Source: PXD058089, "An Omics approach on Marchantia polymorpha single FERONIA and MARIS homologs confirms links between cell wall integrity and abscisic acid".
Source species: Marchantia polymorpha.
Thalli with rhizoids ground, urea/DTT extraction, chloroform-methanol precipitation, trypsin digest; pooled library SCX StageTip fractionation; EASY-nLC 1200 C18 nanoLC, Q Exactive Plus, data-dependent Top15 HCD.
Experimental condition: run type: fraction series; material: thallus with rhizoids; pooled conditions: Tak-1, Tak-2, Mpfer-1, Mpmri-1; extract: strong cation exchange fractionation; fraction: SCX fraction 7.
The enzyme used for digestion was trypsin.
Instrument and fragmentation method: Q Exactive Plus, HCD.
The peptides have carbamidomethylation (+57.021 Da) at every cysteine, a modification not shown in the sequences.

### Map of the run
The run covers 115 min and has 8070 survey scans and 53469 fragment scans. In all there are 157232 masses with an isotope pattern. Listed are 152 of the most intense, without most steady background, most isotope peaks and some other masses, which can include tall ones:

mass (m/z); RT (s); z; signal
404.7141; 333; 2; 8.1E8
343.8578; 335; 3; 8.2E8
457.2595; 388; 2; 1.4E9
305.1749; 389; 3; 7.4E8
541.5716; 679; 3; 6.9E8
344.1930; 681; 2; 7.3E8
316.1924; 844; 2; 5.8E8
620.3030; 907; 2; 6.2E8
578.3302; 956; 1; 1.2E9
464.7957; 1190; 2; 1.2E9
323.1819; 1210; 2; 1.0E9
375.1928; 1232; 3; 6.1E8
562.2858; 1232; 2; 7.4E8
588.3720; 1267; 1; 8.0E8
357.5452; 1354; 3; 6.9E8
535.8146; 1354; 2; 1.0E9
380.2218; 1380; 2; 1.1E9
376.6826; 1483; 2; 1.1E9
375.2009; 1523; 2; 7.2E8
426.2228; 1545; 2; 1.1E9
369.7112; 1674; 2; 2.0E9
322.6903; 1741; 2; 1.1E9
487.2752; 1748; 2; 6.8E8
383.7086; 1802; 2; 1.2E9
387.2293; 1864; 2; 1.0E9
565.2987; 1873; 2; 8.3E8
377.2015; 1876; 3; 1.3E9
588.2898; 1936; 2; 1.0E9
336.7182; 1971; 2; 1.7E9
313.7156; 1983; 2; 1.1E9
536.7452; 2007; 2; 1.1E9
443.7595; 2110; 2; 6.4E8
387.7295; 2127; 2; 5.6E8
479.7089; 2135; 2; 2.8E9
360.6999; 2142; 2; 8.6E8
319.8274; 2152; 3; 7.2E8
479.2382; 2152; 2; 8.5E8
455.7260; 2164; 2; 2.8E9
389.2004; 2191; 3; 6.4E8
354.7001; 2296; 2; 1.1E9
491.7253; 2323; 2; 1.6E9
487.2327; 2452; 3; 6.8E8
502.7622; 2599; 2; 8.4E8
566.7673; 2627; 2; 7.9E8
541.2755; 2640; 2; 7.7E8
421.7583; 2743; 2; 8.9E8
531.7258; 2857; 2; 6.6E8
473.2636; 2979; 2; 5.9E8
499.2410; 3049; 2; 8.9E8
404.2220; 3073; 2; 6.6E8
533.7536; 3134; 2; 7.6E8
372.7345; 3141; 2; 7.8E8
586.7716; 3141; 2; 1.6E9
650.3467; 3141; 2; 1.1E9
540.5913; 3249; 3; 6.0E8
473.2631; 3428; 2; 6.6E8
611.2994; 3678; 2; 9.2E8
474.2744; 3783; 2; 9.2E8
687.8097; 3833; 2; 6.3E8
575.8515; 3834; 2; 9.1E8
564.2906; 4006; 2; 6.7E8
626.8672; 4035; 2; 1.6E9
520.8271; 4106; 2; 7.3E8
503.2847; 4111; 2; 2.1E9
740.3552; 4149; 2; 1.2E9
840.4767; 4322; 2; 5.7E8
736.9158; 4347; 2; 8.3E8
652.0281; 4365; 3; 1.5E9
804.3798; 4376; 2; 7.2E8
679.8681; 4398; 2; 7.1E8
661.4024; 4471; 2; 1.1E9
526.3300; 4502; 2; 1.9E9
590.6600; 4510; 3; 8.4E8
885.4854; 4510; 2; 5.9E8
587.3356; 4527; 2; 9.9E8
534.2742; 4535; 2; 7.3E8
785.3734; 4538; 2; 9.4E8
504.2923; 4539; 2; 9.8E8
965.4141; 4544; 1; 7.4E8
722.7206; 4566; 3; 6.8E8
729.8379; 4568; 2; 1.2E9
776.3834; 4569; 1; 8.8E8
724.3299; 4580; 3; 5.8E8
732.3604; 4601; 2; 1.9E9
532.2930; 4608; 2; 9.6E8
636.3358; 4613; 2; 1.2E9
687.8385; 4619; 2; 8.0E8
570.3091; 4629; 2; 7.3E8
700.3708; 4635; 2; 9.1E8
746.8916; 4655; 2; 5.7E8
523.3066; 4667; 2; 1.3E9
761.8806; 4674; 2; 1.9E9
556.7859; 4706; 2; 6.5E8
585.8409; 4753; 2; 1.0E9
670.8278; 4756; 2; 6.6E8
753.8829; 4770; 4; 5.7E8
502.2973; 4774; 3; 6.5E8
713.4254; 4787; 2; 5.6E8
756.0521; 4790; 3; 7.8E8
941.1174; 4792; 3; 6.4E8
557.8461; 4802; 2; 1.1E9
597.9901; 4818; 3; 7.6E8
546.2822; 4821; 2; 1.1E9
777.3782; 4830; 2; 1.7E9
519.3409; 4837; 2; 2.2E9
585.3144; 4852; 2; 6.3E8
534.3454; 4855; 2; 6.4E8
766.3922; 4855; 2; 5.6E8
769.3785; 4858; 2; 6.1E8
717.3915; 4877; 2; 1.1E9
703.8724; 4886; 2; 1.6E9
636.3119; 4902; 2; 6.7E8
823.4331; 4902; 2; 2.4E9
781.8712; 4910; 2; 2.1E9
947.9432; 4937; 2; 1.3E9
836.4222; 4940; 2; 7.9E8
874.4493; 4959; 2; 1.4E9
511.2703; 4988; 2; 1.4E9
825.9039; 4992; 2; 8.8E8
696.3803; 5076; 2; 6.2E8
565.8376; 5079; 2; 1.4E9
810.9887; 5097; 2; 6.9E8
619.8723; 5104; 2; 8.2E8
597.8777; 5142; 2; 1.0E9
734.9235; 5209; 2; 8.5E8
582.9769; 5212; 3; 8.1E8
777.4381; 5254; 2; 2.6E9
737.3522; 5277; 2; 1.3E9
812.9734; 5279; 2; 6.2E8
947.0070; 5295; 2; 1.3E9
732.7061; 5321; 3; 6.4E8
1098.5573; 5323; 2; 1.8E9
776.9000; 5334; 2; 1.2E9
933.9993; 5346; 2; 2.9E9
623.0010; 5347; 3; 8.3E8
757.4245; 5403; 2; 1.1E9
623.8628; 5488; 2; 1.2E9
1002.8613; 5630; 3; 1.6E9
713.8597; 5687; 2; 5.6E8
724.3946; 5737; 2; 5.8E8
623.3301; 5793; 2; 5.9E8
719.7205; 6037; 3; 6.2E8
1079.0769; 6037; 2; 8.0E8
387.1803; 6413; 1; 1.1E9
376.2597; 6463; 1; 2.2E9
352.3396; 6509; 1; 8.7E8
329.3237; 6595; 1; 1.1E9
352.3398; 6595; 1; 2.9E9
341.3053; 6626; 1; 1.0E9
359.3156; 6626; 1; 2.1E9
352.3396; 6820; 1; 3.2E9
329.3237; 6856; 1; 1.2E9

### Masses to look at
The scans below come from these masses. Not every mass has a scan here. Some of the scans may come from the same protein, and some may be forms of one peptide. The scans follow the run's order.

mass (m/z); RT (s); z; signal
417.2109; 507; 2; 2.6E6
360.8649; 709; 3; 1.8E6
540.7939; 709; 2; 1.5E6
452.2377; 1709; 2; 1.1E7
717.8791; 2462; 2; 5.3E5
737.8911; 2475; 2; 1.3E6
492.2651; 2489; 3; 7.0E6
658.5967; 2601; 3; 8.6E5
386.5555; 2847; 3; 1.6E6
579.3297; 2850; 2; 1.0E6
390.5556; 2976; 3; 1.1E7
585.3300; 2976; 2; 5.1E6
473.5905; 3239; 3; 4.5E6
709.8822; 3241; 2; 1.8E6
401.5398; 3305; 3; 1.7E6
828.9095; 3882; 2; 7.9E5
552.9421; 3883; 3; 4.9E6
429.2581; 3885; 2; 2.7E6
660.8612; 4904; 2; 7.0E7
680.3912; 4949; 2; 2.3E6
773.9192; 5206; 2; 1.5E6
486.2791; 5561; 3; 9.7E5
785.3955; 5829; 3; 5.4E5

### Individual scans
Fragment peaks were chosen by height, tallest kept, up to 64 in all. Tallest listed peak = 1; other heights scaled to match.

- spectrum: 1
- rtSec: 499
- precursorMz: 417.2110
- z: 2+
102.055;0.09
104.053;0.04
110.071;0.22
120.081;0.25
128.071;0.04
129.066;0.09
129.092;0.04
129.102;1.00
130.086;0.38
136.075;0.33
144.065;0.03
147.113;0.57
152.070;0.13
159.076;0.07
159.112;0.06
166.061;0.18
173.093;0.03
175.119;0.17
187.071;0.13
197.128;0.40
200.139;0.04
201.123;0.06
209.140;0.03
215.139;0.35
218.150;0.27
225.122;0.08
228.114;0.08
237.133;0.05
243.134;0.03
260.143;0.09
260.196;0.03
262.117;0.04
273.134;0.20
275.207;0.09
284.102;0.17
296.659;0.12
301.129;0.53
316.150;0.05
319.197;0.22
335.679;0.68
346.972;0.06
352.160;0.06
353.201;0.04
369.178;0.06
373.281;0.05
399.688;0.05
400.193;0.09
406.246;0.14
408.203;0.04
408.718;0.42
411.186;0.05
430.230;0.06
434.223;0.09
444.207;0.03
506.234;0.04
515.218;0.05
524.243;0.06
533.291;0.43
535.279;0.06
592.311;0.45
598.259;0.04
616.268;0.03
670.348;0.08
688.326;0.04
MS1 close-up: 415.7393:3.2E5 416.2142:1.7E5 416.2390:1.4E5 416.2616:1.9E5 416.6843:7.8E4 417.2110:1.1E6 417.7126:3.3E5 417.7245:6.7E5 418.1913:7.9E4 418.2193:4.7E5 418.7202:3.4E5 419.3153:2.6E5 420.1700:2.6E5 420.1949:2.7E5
Peak assignments: 147.113 = y1 +K; 218.150 = y2 +A; 319.197 = y3 +T; 434.223 = y4 +D; 533.291 = y5 +V; 670.348 = y6 +H; 335.679 = y6^2; 301.129 = b2 +YH; 400.193 = b3 +V; 515.218 = b4 +D; 616.268 = b5 +T; 129.102 = y1-H2O; 130.086 = y1-NH3; 200.139 = y2-H2O; 201.123 = y2-NH3; 598.259 = b5-H2O; 273.134 = a2; 408.203 = prec-H2O^2; 173.093 = int TA; 209.140 = int HV-CO; 237.133 = int HV; 316.150 = int VDT; 352.160 = int HVD; 110.071 = H immonium; 136.075 = Y immonium
Rank 1: YHVDTAK [high, 99%]
From: SKP1-like protein (AXG93_1467s1040, A0A176WMI4)

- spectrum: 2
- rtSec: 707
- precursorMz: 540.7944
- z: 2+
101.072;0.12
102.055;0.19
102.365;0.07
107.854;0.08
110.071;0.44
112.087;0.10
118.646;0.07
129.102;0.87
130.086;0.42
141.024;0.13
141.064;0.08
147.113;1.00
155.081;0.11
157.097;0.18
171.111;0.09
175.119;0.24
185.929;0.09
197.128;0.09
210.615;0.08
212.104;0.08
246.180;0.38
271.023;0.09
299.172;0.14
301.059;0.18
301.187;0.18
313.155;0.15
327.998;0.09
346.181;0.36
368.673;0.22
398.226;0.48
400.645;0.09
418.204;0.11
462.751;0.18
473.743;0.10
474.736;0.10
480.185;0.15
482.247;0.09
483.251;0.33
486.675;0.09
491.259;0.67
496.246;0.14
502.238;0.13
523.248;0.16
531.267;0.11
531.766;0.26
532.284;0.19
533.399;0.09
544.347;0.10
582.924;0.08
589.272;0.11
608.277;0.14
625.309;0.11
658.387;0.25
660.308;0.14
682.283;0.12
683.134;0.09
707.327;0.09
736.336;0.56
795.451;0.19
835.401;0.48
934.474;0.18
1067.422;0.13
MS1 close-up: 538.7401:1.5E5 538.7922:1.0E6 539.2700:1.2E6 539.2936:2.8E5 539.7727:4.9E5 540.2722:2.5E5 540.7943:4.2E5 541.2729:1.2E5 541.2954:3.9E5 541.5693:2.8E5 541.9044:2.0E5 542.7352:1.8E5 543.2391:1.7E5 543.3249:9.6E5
Peak assignments: 147.113 = y1 +K; 246.180 = y2 +V; 544.347 = y5 +AQV; 658.387 = y6 +N; 795.451 = y7 +H; 398.226 = y7^2; 462.751 = y8^2 +E; 491.259 = y9^2 +G; 157.097 = b2 +VG; 608.277 = b6; 736.336 = b7 +Q; 368.673 = b7^2; 835.401 = b8 +V; 418.204 = b8^2; 934.474 = b9 +V; 130.086 = y1-NH3; 482.247 = y9-H2O^2; 129.102 = a2; 532.284 = prec-NH3^2; 299.172 = int AQV; 101.072 = Q immonium; 102.055 = E immonium; 110.071 = H immonium
Rank 1: VGEHNAQVVK [high, 99%]
From: Uncharacterized protein (AXG93_4620s1940, A0A176VX34)

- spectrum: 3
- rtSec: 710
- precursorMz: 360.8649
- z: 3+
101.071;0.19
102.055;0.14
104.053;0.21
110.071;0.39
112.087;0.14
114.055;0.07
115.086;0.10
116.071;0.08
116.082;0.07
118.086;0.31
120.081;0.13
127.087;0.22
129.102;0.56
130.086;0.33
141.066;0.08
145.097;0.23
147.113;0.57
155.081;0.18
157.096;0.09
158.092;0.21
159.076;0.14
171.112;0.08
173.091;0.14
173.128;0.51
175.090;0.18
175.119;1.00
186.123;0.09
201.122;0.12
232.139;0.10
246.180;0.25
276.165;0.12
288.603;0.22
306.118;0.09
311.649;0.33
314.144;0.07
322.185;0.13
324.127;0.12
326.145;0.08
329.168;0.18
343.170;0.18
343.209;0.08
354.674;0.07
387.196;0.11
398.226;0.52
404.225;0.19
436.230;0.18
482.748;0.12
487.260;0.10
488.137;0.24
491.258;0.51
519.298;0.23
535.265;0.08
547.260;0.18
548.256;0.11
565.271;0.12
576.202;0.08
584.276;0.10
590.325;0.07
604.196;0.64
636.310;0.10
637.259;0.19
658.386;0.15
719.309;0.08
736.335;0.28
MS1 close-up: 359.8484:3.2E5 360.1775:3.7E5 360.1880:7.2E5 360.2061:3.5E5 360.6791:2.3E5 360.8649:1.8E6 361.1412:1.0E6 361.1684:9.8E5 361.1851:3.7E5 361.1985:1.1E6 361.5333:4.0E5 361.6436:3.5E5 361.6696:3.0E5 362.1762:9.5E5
The same neutral mass as scan 2, at another charge and at about the same time. Recurring here: scan 2's b2, b7, y1, y2, y6, y7^2 and y9^2.
Peak assignments: 147.113 = y1 +K; 246.180 = y2 +V; 173.128 = y3^2 +V; 658.386 = y6 +NAQ; 398.226 = y7^2 +H; 491.258 = y9^2 +GE; 157.096 = b2 +VG; 736.335 = b7; 130.086 = y1-NH3; 482.748 = y9-NH3^2; 719.309 = b7-NH3; 129.102 = a2; 306.118 = int GEH-H2O; 314.144 = int NAQ; 324.127 = int GEH; 101.071 = Q immonium; 102.055 = E immonium; 110.071 = H immonium
Rank 1: VGEHNAQVVK [high, 99%]
From: Uncharacterized protein (AXG93_4620s1940, A0A176VX34)

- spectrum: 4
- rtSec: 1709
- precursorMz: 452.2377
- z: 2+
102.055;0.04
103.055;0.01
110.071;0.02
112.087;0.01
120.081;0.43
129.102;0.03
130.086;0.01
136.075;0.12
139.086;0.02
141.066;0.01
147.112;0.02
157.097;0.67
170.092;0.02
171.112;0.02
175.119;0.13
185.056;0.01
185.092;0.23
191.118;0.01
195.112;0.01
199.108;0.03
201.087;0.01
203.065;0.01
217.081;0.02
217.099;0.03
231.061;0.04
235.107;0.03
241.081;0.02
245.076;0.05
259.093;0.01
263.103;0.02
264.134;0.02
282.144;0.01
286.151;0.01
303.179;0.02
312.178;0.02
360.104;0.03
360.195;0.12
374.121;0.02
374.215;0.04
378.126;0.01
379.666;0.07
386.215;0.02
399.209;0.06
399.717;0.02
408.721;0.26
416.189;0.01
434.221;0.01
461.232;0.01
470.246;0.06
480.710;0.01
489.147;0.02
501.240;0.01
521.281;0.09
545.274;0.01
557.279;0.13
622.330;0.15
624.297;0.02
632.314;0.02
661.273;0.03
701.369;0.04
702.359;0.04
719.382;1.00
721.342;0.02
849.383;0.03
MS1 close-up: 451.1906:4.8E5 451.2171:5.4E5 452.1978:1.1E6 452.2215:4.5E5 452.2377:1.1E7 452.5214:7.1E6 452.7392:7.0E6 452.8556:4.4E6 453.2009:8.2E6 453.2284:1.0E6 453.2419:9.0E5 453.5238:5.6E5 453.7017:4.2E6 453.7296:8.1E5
Peak assignments: 175.119 = y1 +R; 303.179 = y2 +Q; 374.215 = y3 +A; 521.281 = y4 +F; 622.330 = y5 +T; 719.382 = y6 +P; 360.195 = y6^2; 408.721 = y7^2 +P; 185.092 = b2 +SP; 282.144 = b3 +P; 286.151 = y2-NH3; 701.369 = y6-H2O; 702.359 = y6-NH3; 399.717 = y7-H2O^2; 264.134 = b3-H2O; 157.097 = a2; 171.112 = int PT-CO; 195.112 = int PP; 199.108 = int PT; 545.274 = int PTFAQ; 112.087 = R-NH3 immonium; 120.081 = F immonium
Rank 1: SPPTFAQR [high, 99%]
From: Cytochrome P450 (AXG93_3218s1280, A0A176WJC2)

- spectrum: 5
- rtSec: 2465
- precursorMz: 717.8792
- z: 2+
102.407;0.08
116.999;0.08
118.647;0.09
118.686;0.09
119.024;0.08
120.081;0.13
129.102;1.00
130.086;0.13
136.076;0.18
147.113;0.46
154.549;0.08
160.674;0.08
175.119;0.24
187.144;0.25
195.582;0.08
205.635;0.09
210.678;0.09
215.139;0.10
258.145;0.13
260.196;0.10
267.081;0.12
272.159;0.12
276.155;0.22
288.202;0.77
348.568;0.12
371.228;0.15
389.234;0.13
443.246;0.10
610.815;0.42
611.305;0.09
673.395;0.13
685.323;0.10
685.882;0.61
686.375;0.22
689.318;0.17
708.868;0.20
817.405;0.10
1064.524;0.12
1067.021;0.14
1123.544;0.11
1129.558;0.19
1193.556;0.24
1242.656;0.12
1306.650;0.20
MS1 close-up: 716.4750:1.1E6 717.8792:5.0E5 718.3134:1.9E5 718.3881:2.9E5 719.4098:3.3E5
Peak assignments: 147.113 = y1 +K; 276.155 = y2 +E; 389.234 = y3 +L; 1064.524 = y9; 1193.556 = y10 +E; 1306.650 = y11 +L; 371.228 = b3 +KLE; 817.405 = b7; 129.102 = y1-H2O; 130.086 = y1-NH3; 258.145 = y2-H2O; 1242.656 = y11-CH4SO; 708.868 = prec-H2O^2
Rank 1: KLEAM(ox)EVQTLEK [high, 99%]
From: Peptidase M16 N-terminal domain-containing protein (Mp_1g01290, A0AAF6AK98)

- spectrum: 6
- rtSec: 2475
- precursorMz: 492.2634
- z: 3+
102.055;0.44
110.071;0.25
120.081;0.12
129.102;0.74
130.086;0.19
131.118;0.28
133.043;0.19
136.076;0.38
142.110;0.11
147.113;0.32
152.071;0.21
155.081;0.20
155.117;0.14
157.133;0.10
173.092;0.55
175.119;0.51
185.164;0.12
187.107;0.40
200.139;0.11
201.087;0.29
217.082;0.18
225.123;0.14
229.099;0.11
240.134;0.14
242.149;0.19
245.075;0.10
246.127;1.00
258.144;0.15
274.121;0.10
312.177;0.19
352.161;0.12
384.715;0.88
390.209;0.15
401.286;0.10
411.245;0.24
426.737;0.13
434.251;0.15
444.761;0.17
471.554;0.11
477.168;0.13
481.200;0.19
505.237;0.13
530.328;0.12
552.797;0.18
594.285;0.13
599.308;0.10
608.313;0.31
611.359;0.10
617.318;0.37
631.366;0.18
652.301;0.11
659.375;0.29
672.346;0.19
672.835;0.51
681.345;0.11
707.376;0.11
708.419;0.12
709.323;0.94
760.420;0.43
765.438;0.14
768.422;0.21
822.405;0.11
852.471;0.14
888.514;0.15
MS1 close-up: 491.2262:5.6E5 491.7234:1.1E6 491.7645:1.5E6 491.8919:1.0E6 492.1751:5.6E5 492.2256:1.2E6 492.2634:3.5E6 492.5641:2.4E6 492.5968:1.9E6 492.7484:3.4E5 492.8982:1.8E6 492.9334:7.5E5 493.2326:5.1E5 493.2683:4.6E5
Peak assignments: 175.119 = y1 +R; 401.286 = y3 +LI; 530.328 = y4 +E; 659.375 = y5 +E; 760.420 = y6 +T; 888.514 = y7 +K; 444.761 = y7^2; 552.797 = y9^2 +SE; 617.318 = y10^2 +E; 681.345 = y11^2 +Q; 242.149 = b2 +LQ; 608.313 = y10-H2O^2; 672.346 = y11-H2O^2; 672.835 = y11-NH3^2; 225.123 = b2-NH3; 102.055 = E immonium
Rank 1: LQESEKTEELIR [high, 99%]
From: Uncharacterized protein (AXG93_4620s1940, A0A176VX34)
Probably mixed in: DVHELLEK, charge 2, m/z 491.76; its peaks: 147.113 = y1; 352.161 = b3; 481.200 = b4; 594.285 = b5; 631.366 = y5; 707.376 = b6; 768.422 = y6

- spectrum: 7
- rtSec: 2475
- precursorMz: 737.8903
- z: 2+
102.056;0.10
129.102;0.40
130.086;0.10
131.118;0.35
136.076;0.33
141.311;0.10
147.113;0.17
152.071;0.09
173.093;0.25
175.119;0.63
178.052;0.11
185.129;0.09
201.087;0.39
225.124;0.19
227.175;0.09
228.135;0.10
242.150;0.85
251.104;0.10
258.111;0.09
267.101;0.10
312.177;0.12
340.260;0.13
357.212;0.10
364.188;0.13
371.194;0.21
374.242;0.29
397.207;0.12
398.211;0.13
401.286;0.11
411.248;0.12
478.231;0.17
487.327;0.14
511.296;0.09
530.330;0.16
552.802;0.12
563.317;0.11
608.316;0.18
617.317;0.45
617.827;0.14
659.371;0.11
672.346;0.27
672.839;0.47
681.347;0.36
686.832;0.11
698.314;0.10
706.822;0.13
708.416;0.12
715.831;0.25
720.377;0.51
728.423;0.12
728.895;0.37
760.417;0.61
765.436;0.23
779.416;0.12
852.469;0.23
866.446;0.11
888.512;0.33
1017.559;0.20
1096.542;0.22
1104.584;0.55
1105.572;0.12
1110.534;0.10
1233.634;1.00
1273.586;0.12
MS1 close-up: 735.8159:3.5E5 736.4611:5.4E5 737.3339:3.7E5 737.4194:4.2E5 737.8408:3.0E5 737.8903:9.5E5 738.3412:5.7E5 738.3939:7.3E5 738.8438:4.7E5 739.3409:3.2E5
Same neutral mass as scan 6, in a different charge state and at about the same time. Recurring here: that scan's y3, y4, y5, y6, y7, y9^2, y10^2 and y11^2.
Peak assignments: 175.119 = y1 +R; 401.286 = y3 +LI; 530.330 = y4 +E; 659.371 = y5 +E; 760.417 = y6 +T; 888.512 = y7 +K; 1017.559 = y8 +E; 1104.584 = y9 +S; 552.802 = y9^2; 1233.634 = y10 +E; 617.317 = y10^2; 681.347 = y11^2 +Q; 242.150 = b2 +LQ; 371.194 = b3 +E; 608.316 = y10-H2O^2; 672.346 = y11-H2O^2; 672.839 = y11-NH3^2; 225.124 = b2-NH3; 728.895 = prec-H2O^2; 227.175 = int LI; 102.056 = E immonium
Rank 1: LQESEKTEELIR [high, 99%]
From: Uncharacterized protein (AXG93_4620s1940, A0A176VX34)

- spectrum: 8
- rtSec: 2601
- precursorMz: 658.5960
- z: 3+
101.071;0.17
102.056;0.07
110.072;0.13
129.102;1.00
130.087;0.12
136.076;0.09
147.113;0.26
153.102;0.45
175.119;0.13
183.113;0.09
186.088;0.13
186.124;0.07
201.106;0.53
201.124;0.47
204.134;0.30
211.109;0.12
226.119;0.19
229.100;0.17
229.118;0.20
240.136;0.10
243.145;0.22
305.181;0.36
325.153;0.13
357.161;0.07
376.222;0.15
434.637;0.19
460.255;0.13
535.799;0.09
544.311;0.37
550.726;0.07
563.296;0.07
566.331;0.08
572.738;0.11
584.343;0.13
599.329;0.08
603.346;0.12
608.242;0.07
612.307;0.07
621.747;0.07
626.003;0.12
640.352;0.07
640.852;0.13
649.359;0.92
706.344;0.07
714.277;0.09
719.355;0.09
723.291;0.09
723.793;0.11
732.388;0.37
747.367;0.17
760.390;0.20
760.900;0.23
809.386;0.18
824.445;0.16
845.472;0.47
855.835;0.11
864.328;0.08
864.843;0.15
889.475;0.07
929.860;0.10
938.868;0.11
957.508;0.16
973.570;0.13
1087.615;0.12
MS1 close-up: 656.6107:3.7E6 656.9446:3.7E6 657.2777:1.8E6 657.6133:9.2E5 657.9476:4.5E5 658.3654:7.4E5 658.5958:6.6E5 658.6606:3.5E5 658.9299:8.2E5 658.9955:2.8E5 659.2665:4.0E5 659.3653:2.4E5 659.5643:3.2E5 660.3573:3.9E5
Peak assignments: none
Rank 1: not identified

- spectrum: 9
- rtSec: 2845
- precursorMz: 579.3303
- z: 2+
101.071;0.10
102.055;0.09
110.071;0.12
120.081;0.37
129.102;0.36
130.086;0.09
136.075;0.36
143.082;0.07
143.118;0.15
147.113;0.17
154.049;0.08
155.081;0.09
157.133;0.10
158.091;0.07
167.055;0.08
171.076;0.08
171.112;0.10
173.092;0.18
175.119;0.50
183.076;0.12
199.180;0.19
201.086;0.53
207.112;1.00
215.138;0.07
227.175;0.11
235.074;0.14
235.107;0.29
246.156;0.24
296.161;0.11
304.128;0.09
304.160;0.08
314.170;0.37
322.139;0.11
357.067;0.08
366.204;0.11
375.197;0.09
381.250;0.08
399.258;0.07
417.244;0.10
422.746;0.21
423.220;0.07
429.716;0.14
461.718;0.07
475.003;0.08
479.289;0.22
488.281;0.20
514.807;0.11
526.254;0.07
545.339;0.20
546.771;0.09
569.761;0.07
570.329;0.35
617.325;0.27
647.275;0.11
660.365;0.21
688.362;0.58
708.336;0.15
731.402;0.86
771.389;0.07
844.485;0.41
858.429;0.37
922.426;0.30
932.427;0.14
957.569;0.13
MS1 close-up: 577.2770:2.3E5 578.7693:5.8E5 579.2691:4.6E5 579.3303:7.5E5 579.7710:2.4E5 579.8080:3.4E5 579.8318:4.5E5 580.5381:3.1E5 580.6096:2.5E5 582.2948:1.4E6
Peak assignments: 175.119 = y1 +R; 304.160 = y2 +E; 417.244 = y3 +L; 545.339 = y4 +K; 660.365 = y5 +D; 731.402 = y6 +A; 366.204 = y6^2; 844.485 = y7 +I; 422.746 = y7^2; 957.569 = y8 +L; 479.289 = y8^2; 514.807 = y9^2 +A; 201.086 = b2 +EA; 314.170 = b3 +L; 158.091 = y1-NH3; 183.076 = b2-H2O; 296.161 = b3-H2O; 102.055 = a1; 173.092 = a2
Rank 1: EALIADKLER [high, 99%]
From: Peptidase M16 N-terminal domain-containing protein (Mp_1g01290, A0AAF6AK98)
Probably mixed in: SFSM(ox)AELEAR, charge 2, m/z 578.77; its peaks: 235.107 = b2; 246.156 = y2; 322.139 = b3; 375.197 = y3; 488.281 = y4; 617.325 = y5; 688.362 = y6; 922.426 = y8

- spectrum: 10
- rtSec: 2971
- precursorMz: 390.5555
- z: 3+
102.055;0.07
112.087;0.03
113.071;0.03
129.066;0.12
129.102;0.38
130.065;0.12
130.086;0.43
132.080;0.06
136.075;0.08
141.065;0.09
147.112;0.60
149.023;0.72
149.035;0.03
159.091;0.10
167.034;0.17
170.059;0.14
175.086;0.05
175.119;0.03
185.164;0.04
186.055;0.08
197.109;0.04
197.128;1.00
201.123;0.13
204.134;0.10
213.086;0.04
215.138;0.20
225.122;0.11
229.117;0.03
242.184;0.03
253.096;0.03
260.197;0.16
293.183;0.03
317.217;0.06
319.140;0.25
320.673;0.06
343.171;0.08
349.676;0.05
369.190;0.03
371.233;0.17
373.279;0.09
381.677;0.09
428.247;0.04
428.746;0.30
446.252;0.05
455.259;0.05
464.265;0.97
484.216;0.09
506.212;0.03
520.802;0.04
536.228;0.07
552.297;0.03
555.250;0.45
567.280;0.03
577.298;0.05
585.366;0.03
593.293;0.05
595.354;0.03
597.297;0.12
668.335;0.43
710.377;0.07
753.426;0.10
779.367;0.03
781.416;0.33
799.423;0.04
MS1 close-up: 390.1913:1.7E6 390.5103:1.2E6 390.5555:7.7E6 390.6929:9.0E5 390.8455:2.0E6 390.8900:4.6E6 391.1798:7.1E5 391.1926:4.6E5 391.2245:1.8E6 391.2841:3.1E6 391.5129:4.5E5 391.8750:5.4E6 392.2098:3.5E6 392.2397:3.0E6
Peak assignments: 147.112 = y1 +K; 260.197 = y2 +L; 373.279 = y3 +I; 293.183 = y5^2 +PD; 371.233 = y6^2 +R; 428.746 = y7^2 +D; 464.265 = y8^2 +A; 520.802 = y9^2 +L; 129.102 = y1-H2O; 130.086 = y1-NH3; 242.184 = y2-H2O; 455.259 = y8-H2O^2; 225.122 = b2-H2O; 779.367 = b7-H2O; 102.055 = a1; 215.138 = a2; 343.171 = int ADR; 369.190 = int DRP; 484.216 = int DRPD; 112.087 = R-NH3 immonium
Rank 1: ELADRPDILK [high, 99%]
From: Cytochrome P450 (AXG93_3218s1280, A0A176WJC2)

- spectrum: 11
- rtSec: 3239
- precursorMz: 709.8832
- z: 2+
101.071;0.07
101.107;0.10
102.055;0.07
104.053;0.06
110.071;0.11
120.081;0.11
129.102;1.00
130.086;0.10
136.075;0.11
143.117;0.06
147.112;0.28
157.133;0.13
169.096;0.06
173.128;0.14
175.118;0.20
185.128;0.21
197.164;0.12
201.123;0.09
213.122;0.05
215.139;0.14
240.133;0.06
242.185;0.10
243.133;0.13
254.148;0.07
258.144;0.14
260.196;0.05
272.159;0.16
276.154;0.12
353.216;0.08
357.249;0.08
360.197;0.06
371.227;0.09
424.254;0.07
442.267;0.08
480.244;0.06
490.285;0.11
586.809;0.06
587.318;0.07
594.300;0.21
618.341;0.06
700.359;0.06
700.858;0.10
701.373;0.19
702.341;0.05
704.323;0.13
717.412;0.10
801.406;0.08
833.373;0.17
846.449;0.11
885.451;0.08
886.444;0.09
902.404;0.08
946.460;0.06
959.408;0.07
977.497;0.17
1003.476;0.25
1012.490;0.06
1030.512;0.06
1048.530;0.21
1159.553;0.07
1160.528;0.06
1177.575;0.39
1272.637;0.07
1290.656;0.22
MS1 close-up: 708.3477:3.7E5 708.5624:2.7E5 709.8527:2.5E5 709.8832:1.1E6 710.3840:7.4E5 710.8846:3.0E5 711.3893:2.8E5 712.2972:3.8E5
Relative to scan 5, the neutral mass is about 15.99 Da lighter. The peaks in common include that scan's b3, y1 and y2. Shifted by that mass: that scan's b7 to 801.406, y9 to 1048.530, y10 to 1177.575, y11 to 1290.656.
Peak assignments: 147.112 = y1 +K; 276.154 = y2 +E; 490.285 = y4 +TL; 618.341 = y5 +Q; 717.412 = y6 +V; 846.449 = y7 +E; 977.497 = y8 +M; 1048.530 = y9 +A; 1177.575 = y10 +E; 1290.656 = y11 +L; 242.185 = b2 +KL; 371.227 = b3 +E; 442.267 = b4 +A; 702.341 = b6 +ME; 801.406 = b7 +V; 1030.512 = b9 +QT; 1272.637 = b11 +LE; 129.102 = y1-H2O; 130.086 = y1-NH3; 258.144 = y2-H2O; 480.244 = y8-H2O^2; 1159.553 = y10-H2O; 1160.528 = y10-NH3; 353.216 = b3-H2O; 424.254 = b4-H2O; 101.107 = a1; 701.373 = prec-NH3^2; 215.139 = int TL; 243.133 = int LE; 101.071 = Q immonium; 102.055 = E immonium; 104.053 = M immonium
Rank 1: KLEAMEVQTLEK [high, 99%]
From: Peptidase M16 N-terminal domain-containing protein (Mp_1g01290, A0AAF6AK98)

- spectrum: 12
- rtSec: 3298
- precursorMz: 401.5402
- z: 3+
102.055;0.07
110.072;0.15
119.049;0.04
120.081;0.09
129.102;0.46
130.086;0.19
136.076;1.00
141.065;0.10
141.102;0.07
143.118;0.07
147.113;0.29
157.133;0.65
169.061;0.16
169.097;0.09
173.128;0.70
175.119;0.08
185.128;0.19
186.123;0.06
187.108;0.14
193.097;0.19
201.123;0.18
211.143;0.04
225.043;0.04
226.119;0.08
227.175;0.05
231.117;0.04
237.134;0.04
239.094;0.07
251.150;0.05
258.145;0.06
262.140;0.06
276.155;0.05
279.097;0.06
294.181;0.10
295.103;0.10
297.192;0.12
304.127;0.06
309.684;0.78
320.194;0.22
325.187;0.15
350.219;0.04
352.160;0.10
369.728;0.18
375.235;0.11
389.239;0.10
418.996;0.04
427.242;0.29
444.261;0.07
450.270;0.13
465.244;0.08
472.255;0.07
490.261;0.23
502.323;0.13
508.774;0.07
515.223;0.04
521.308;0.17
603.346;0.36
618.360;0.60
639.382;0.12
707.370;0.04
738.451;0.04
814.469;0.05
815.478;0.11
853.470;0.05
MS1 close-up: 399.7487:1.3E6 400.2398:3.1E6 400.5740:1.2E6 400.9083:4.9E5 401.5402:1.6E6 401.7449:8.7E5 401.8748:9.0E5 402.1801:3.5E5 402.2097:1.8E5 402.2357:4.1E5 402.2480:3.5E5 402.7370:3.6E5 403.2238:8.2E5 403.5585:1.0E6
Peak assignments: 147.113 = y1 +K; 276.155 = y2 +E; 389.239 = y3 +L; 502.323 = y4 +I; 639.382 = y5 +H; 320.194 = y5^2; 738.451 = y6 +V; 369.728 = y6^2; 853.470 = y7 +D; 427.242 = y7^2; 508.774 = y8^2 +Y; 129.102 = y1-H2O; 130.086 = y1-NH3; 258.145 = y2-H2O; 169.061 = b2-H2O; 102.055 = a1; 350.219 = int VHI; 352.160 = int DVH; 465.244 = int DVHI; 515.223 = int YDVH; 110.072 = H immonium; 136.076 = Y immonium
Rank 1: EGYDVHILEK [high, 99%]
From: Amine oxidase domain-containing protein (Mp_1g19580, A0AAF6ARY5)

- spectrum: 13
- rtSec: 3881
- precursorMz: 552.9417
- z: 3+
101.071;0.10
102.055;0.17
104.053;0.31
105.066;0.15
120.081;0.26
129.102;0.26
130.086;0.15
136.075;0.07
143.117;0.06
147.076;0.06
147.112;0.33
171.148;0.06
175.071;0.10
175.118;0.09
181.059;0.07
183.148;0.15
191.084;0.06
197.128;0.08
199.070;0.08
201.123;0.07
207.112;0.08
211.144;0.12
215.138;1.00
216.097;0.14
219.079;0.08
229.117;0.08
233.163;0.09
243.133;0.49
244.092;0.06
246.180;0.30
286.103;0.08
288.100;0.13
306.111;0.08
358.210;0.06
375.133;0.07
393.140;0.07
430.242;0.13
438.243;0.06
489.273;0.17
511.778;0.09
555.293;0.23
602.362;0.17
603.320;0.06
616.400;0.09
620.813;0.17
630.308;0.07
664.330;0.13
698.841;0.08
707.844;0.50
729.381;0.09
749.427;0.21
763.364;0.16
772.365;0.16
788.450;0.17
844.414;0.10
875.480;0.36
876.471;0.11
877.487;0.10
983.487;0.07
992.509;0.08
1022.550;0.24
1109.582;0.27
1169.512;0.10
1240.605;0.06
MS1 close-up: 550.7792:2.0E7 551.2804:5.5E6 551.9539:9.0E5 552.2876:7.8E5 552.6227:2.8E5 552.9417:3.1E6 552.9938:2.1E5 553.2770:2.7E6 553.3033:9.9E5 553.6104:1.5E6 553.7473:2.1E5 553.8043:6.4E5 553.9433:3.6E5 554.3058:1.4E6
Peak assignments: 147.112 = y1 +K; 246.180 = y2 +V; 616.400 = y5 +KLE; 788.450 = y7 +GD; 875.480 = y8 +S; 438.243 = y8^2; 1022.550 = y9 +F; 511.778 = y9^2; 1109.582 = y10 +S; 555.293 = y10^2; 620.813 = y11^2 +M; 664.330 = y12^2 +S; 707.844 = y13^2 +S; 772.365 = y14^2 +E; 243.133 = b2 +LE; 1169.512 = b11; 129.102 = y1-H2O; 130.086 = y1-NH3; 698.841 = y13-H2O^2; 763.364 = y14-H2O^2; 215.138 = a2; 147.076 = int SS-CO; 175.071 = int SS; 191.084 = int SM-CO; 201.123 = int EV-CO; 219.079 = int SM; 229.117 = int EV; 288.100 = int SSM-H2O; 306.111 = int SSM; 393.140 = int SSMS; 102.055 = E immonium; 104.053 = M immonium; 120.081 = F immonium
Rank 1: LESSMSFSGDKLEVK [high, 99%]
From: Peptidase M16 N-terminal domain-containing protein (Mp_1g01290, A0AAF6AK98)

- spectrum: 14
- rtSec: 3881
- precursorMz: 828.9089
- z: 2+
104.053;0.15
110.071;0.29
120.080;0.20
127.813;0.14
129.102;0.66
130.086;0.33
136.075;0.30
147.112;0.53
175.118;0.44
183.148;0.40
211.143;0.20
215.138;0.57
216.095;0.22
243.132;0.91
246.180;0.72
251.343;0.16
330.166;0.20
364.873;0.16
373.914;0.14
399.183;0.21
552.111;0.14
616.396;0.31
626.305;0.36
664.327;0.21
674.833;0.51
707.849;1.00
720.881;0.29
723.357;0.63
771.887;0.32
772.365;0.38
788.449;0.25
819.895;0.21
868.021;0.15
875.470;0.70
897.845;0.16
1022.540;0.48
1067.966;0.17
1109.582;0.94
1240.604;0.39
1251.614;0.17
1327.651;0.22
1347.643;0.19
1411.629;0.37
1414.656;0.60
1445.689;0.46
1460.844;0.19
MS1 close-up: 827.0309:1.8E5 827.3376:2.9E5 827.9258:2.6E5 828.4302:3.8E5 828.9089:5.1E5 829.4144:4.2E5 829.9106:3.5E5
The same neutral mass as scan 13, in a different charge state and at about the same time. Shared peaks include that scan's y5, y7, y8, y9, y10, y12^2, y13^2 and y14^2.
Peak assignments: 147.112 = y1 +K; 246.180 = y2 +V; 616.396 = y5 +KLE; 788.449 = y7 +GD; 875.470 = y8 +S; 1022.540 = y9 +F; 1109.582 = y10 +S; 1240.604 = y11 +M; 1327.651 = y12 +S; 664.327 = y12^2; 1414.656 = y13 +S; 707.849 = y13^2; 772.365 = y14^2 +E; 243.132 = b2 +LE; 330.166 = b3 +S; 1411.629 = b13; 129.102 = y1-H2O; 130.086 = y1-NH3; 399.183 = b4-H2O; 215.138 = a2; 819.895 = prec-H2O^2; 104.053 = M immonium; 120.080 = F immonium
Rank 1: LESSMSFSGDKLEVK [high, 99%]
From: Peptidase M16 N-terminal domain-containing protein (Mp_1g01290, A0AAF6AK98)

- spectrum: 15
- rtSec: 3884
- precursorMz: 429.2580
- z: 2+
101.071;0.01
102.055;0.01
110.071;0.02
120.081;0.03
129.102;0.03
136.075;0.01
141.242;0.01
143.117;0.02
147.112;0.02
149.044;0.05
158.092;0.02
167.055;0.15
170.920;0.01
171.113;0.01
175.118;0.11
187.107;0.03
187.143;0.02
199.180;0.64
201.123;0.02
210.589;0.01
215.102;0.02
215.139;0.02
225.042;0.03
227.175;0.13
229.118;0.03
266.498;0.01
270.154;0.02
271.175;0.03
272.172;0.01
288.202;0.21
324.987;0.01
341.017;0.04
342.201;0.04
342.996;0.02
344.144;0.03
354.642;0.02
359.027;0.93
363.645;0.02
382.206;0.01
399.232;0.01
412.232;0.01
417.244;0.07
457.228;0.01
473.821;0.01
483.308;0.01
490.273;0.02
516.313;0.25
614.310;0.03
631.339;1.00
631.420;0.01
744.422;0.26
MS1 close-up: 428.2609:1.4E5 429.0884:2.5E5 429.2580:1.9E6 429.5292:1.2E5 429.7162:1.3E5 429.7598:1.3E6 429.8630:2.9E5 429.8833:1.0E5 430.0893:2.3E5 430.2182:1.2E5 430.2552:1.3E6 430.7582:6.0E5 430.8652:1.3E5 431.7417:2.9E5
Peak assignments: 175.118 = y1 +R; 288.202 = y2 +I; 417.244 = y3 +E; 516.313 = y4 +V; 631.339 = y5 +D; 744.422 = y6 +L; 227.175 = b2 +LL; 342.201 = b3 +D; 158.092 = y1-NH3; 271.175 = y2-NH3; 399.232 = y3-H2O; 614.310 = y5-NH3; 199.180 = a2; 187.107 = int DV-CO; 201.123 = int LD-CO; 215.102 = int DV; 229.118 = int LD; 344.144 = int DVE; 457.228 = int LDVE; 102.055 = E immonium
Rank 1: LLDVEIR [high, 99%]
From: Uncharacterized protein (AXG93_4620s1940, A0A176VX34)

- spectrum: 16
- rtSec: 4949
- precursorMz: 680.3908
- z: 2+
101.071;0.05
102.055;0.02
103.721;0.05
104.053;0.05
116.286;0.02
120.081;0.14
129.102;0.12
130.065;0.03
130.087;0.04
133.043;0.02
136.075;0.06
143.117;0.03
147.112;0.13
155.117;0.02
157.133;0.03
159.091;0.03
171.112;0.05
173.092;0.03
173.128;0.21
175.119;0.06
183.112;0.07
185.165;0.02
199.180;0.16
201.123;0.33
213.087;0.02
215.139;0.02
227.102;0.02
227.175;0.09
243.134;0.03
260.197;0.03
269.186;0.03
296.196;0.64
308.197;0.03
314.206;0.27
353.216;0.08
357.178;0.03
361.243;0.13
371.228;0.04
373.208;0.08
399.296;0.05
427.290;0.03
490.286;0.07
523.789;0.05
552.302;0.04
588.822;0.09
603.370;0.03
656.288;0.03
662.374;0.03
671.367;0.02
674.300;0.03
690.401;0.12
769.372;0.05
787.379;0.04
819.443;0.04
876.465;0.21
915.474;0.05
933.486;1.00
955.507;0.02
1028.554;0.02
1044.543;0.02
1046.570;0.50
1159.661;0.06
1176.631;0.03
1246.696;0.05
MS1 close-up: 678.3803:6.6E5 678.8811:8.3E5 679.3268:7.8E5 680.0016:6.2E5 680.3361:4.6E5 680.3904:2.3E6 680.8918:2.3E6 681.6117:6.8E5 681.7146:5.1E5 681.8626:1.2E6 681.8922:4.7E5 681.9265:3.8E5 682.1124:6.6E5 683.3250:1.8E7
Peak assignments: 147.112 = y1 +K; 260.197 = y2 +L; 361.243 = y3 +T; 490.286 = y4 +E; 603.370 = y5 +L; 690.401 = y6 +S; 819.443 = y7 +E; 876.465 = y8 +G; 933.486 = y9 +G; 1046.570 = y10 +L; 523.789 = y10^2; 1159.661 = y11 +I; 1246.696 = y12 +S; 201.123 = b2 +LS; 314.206 = b3 +I; 427.290 = b4 +L; 129.102 = y1-H2O; 130.087 = y1-NH3; 915.474 = y9-H2O; 1028.554 = y10-H2O; 183.112 = b2-H2O; 296.196 = b3-H2O; 173.128 = a2; 399.296 = a4; 143.117 = int LG-CO; 171.112 = int LG; 199.180 = int IL-CO; 215.139 = int TL; 227.175 = int IL; 243.134 = int LE; 357.178 = int LGGE; 371.228 = int SILG; 102.055 = E immonium
Rank 1: LSILGGESLETLK [high, 99%]
From: Peptidase M16 N-terminal domain-containing protein (Mp_1g01290, A0AAF6AK98)

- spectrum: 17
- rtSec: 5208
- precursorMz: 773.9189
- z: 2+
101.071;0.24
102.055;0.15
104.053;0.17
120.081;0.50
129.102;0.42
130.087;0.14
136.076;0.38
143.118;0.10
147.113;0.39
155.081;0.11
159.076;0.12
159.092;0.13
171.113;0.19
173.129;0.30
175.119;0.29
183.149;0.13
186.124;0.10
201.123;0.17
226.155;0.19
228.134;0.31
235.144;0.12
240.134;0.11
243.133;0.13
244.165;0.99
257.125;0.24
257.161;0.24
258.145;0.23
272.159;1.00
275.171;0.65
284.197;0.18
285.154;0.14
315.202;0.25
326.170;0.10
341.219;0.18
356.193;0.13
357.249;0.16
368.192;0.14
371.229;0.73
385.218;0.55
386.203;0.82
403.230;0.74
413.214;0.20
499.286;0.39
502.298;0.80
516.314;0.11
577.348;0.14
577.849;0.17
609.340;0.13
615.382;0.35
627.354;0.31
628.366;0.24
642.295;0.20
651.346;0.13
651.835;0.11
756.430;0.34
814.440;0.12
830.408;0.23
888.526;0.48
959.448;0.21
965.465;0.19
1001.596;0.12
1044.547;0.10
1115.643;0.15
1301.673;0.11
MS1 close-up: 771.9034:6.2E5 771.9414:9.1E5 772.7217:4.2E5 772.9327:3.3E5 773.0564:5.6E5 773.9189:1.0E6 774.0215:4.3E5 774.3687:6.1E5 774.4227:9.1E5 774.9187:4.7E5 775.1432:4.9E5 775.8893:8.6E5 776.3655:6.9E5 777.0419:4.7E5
Peak assignments: 147.113 = y1 +K; 244.165 = y2 +P; 357.249 = y3 +L; 628.366 = y6 +GDV; 888.526 = y8 +LF; 1001.596 = y9 +L; 1115.643 = y10 +N; 171.113 = b2 +IG; 285.154 = b3 +N; 129.102 = y1-H2O; 130.087 = y1-NH3; 226.155 = y2-H2O; 368.192 = b4-CH4SO; 642.295 = b6-NH3; 143.118 = a2; 257.161 = a3; 341.219 = int NLL; 104.053 = M immonium; 120.081 = F immonium
Rank 1: IGNM(ox)NLLFGDVLPK [high, 99%]
From: Cytochrome P450 (AXG93_3218s1280, A0A176WJC2)

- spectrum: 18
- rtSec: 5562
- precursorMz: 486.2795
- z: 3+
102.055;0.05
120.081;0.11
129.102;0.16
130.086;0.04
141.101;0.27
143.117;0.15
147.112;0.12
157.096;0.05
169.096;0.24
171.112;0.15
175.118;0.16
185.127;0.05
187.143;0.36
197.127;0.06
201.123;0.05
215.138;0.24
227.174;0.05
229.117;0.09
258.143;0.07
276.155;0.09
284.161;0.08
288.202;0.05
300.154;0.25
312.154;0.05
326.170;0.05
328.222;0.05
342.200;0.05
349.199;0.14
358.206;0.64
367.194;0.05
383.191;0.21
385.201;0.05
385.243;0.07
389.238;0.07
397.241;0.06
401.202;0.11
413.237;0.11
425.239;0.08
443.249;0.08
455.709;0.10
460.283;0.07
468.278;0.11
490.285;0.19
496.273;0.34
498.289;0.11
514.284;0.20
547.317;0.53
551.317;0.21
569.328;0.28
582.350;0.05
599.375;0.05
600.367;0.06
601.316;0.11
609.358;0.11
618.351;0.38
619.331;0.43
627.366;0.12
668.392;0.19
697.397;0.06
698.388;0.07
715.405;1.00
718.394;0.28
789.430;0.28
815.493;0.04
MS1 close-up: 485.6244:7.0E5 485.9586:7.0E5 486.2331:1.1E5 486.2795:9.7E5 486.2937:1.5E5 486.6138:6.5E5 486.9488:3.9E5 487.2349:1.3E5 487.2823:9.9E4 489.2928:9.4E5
Peak assignments: none
Rank 1: unknown
Part of the spectrum fits: TLLDALIPASTALR, charge 3, m/z 485.62; its peaks: 175.118 = y1; 215.138 = b2; 288.202 = y2; 328.222 = b3; 443.249 = b4; 514.284 = b5; 547.317 = y5; 715.405 = y7

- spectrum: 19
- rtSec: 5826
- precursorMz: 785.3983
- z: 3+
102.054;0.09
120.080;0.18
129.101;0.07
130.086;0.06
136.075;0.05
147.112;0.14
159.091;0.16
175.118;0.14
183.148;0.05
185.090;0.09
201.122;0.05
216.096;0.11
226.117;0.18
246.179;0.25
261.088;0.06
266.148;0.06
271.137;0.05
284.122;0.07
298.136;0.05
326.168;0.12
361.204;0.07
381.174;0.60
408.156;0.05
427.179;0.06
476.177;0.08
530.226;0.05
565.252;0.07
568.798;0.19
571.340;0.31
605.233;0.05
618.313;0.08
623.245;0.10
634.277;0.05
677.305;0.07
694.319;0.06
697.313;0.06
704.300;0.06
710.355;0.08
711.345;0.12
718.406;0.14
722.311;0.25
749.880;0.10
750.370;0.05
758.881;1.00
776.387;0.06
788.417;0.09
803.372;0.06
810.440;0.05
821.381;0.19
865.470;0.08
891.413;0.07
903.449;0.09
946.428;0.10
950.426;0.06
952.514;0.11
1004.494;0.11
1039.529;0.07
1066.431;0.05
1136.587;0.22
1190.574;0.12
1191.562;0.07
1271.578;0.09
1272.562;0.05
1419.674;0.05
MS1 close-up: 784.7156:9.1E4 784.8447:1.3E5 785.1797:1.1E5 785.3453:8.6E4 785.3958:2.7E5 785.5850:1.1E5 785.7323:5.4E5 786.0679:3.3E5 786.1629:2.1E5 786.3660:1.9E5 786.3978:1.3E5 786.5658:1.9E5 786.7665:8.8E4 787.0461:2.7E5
Peak assignments: none
Rank 1: none found

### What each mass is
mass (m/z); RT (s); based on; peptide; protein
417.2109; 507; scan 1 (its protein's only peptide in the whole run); YHVDTAK; SKP1-like protein (A0A176WMI4) (rests on one peptide)
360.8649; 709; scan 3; VGEHNAQVVK; Uncharacterized protein (A0A176VX34)
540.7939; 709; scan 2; VGEHNAQVVK; Uncharacterized protein (A0A176VX34)
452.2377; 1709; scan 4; SPPTFAQR; Cytochrome P450 (A0A176WJC2)
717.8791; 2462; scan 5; KLEAM(ox)EVQTLEK; Peptidase M16 N-terminal domain-containing protein (A0AAF6AK98)
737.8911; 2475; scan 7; LQESEKTEELIR; Uncharacterized protein (A0A176VX34)
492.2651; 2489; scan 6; LQESEKTEELIR; Uncharacterized protein (A0A176VX34)
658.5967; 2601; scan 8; unlabelled; -
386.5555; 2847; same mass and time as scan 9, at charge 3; EALIADKLER; Peptidase M16 N-terminal domain-containing protein (A0AAF6AK98)
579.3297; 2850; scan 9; EALIADKLER; Peptidase M16 N-terminal domain-containing protein (A0AAF6AK98)
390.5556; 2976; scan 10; ELADRPDILK; Cytochrome P450 (A0A176WJC2)
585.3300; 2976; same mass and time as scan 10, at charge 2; ELADRPDILK; Cytochrome P450 (A0A176WJC2)
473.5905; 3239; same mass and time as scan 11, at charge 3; KLEAMEVQTLEK; Peptidase M16 N-terminal domain-containing protein (A0AAF6AK98)
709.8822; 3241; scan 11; KLEAMEVQTLEK; Peptidase M16 N-terminal domain-containing protein (A0AAF6AK98)
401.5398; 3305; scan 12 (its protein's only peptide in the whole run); EGYDVHILEK; Amine oxidase domain-containing protein (A0AAF6ARY5) (rests on one peptide)
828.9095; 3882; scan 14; LESSMSFSGDKLEVK; Peptidase M16 N-terminal domain-containing protein (A0AAF6AK98)
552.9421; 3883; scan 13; LESSMSFSGDKLEVK; Peptidase M16 N-terminal domain-containing protein (A0AAF6AK98)
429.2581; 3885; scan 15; LLDVEIR; Uncharacterized protein (A0A176VX34)
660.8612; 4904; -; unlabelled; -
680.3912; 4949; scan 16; LSILGGESLETLK; Peptidase M16 N-terminal domain-containing protein (A0AAF6AK98)
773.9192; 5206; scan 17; IGNM(ox)NLLFGDVLPK; Cytochrome P450 (A0A176WJC2)
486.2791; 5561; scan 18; unlabelled; -
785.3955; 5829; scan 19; unlabelled; -

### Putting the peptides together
- Scans 2, 3, 6, 7 and 15: 3 peptides of Uncharacterized protein (AXG93_4620s1940, A0A176VX34). These scans cover residues 324-335, 454-460 and 578-587 of its 1308 residues.
- Scans 4, 10 and 17: 3 peptides of Cytochrome P450 (AXG93_3218s1280, A0A176WJC2). These scans cover residues 58-71, 119-126 and 337-346 of its 516 residues.
- Scans 5, 9, 11, 13, 14 and 16: 4 peptides of Peptidase M16 N-terminal domain-containing protein (Mp_1g01290, A0AAF6AK98). These scans cover residues 404-416, 773-787, 1046-1055 and 1081-1092 of its 1157 residues.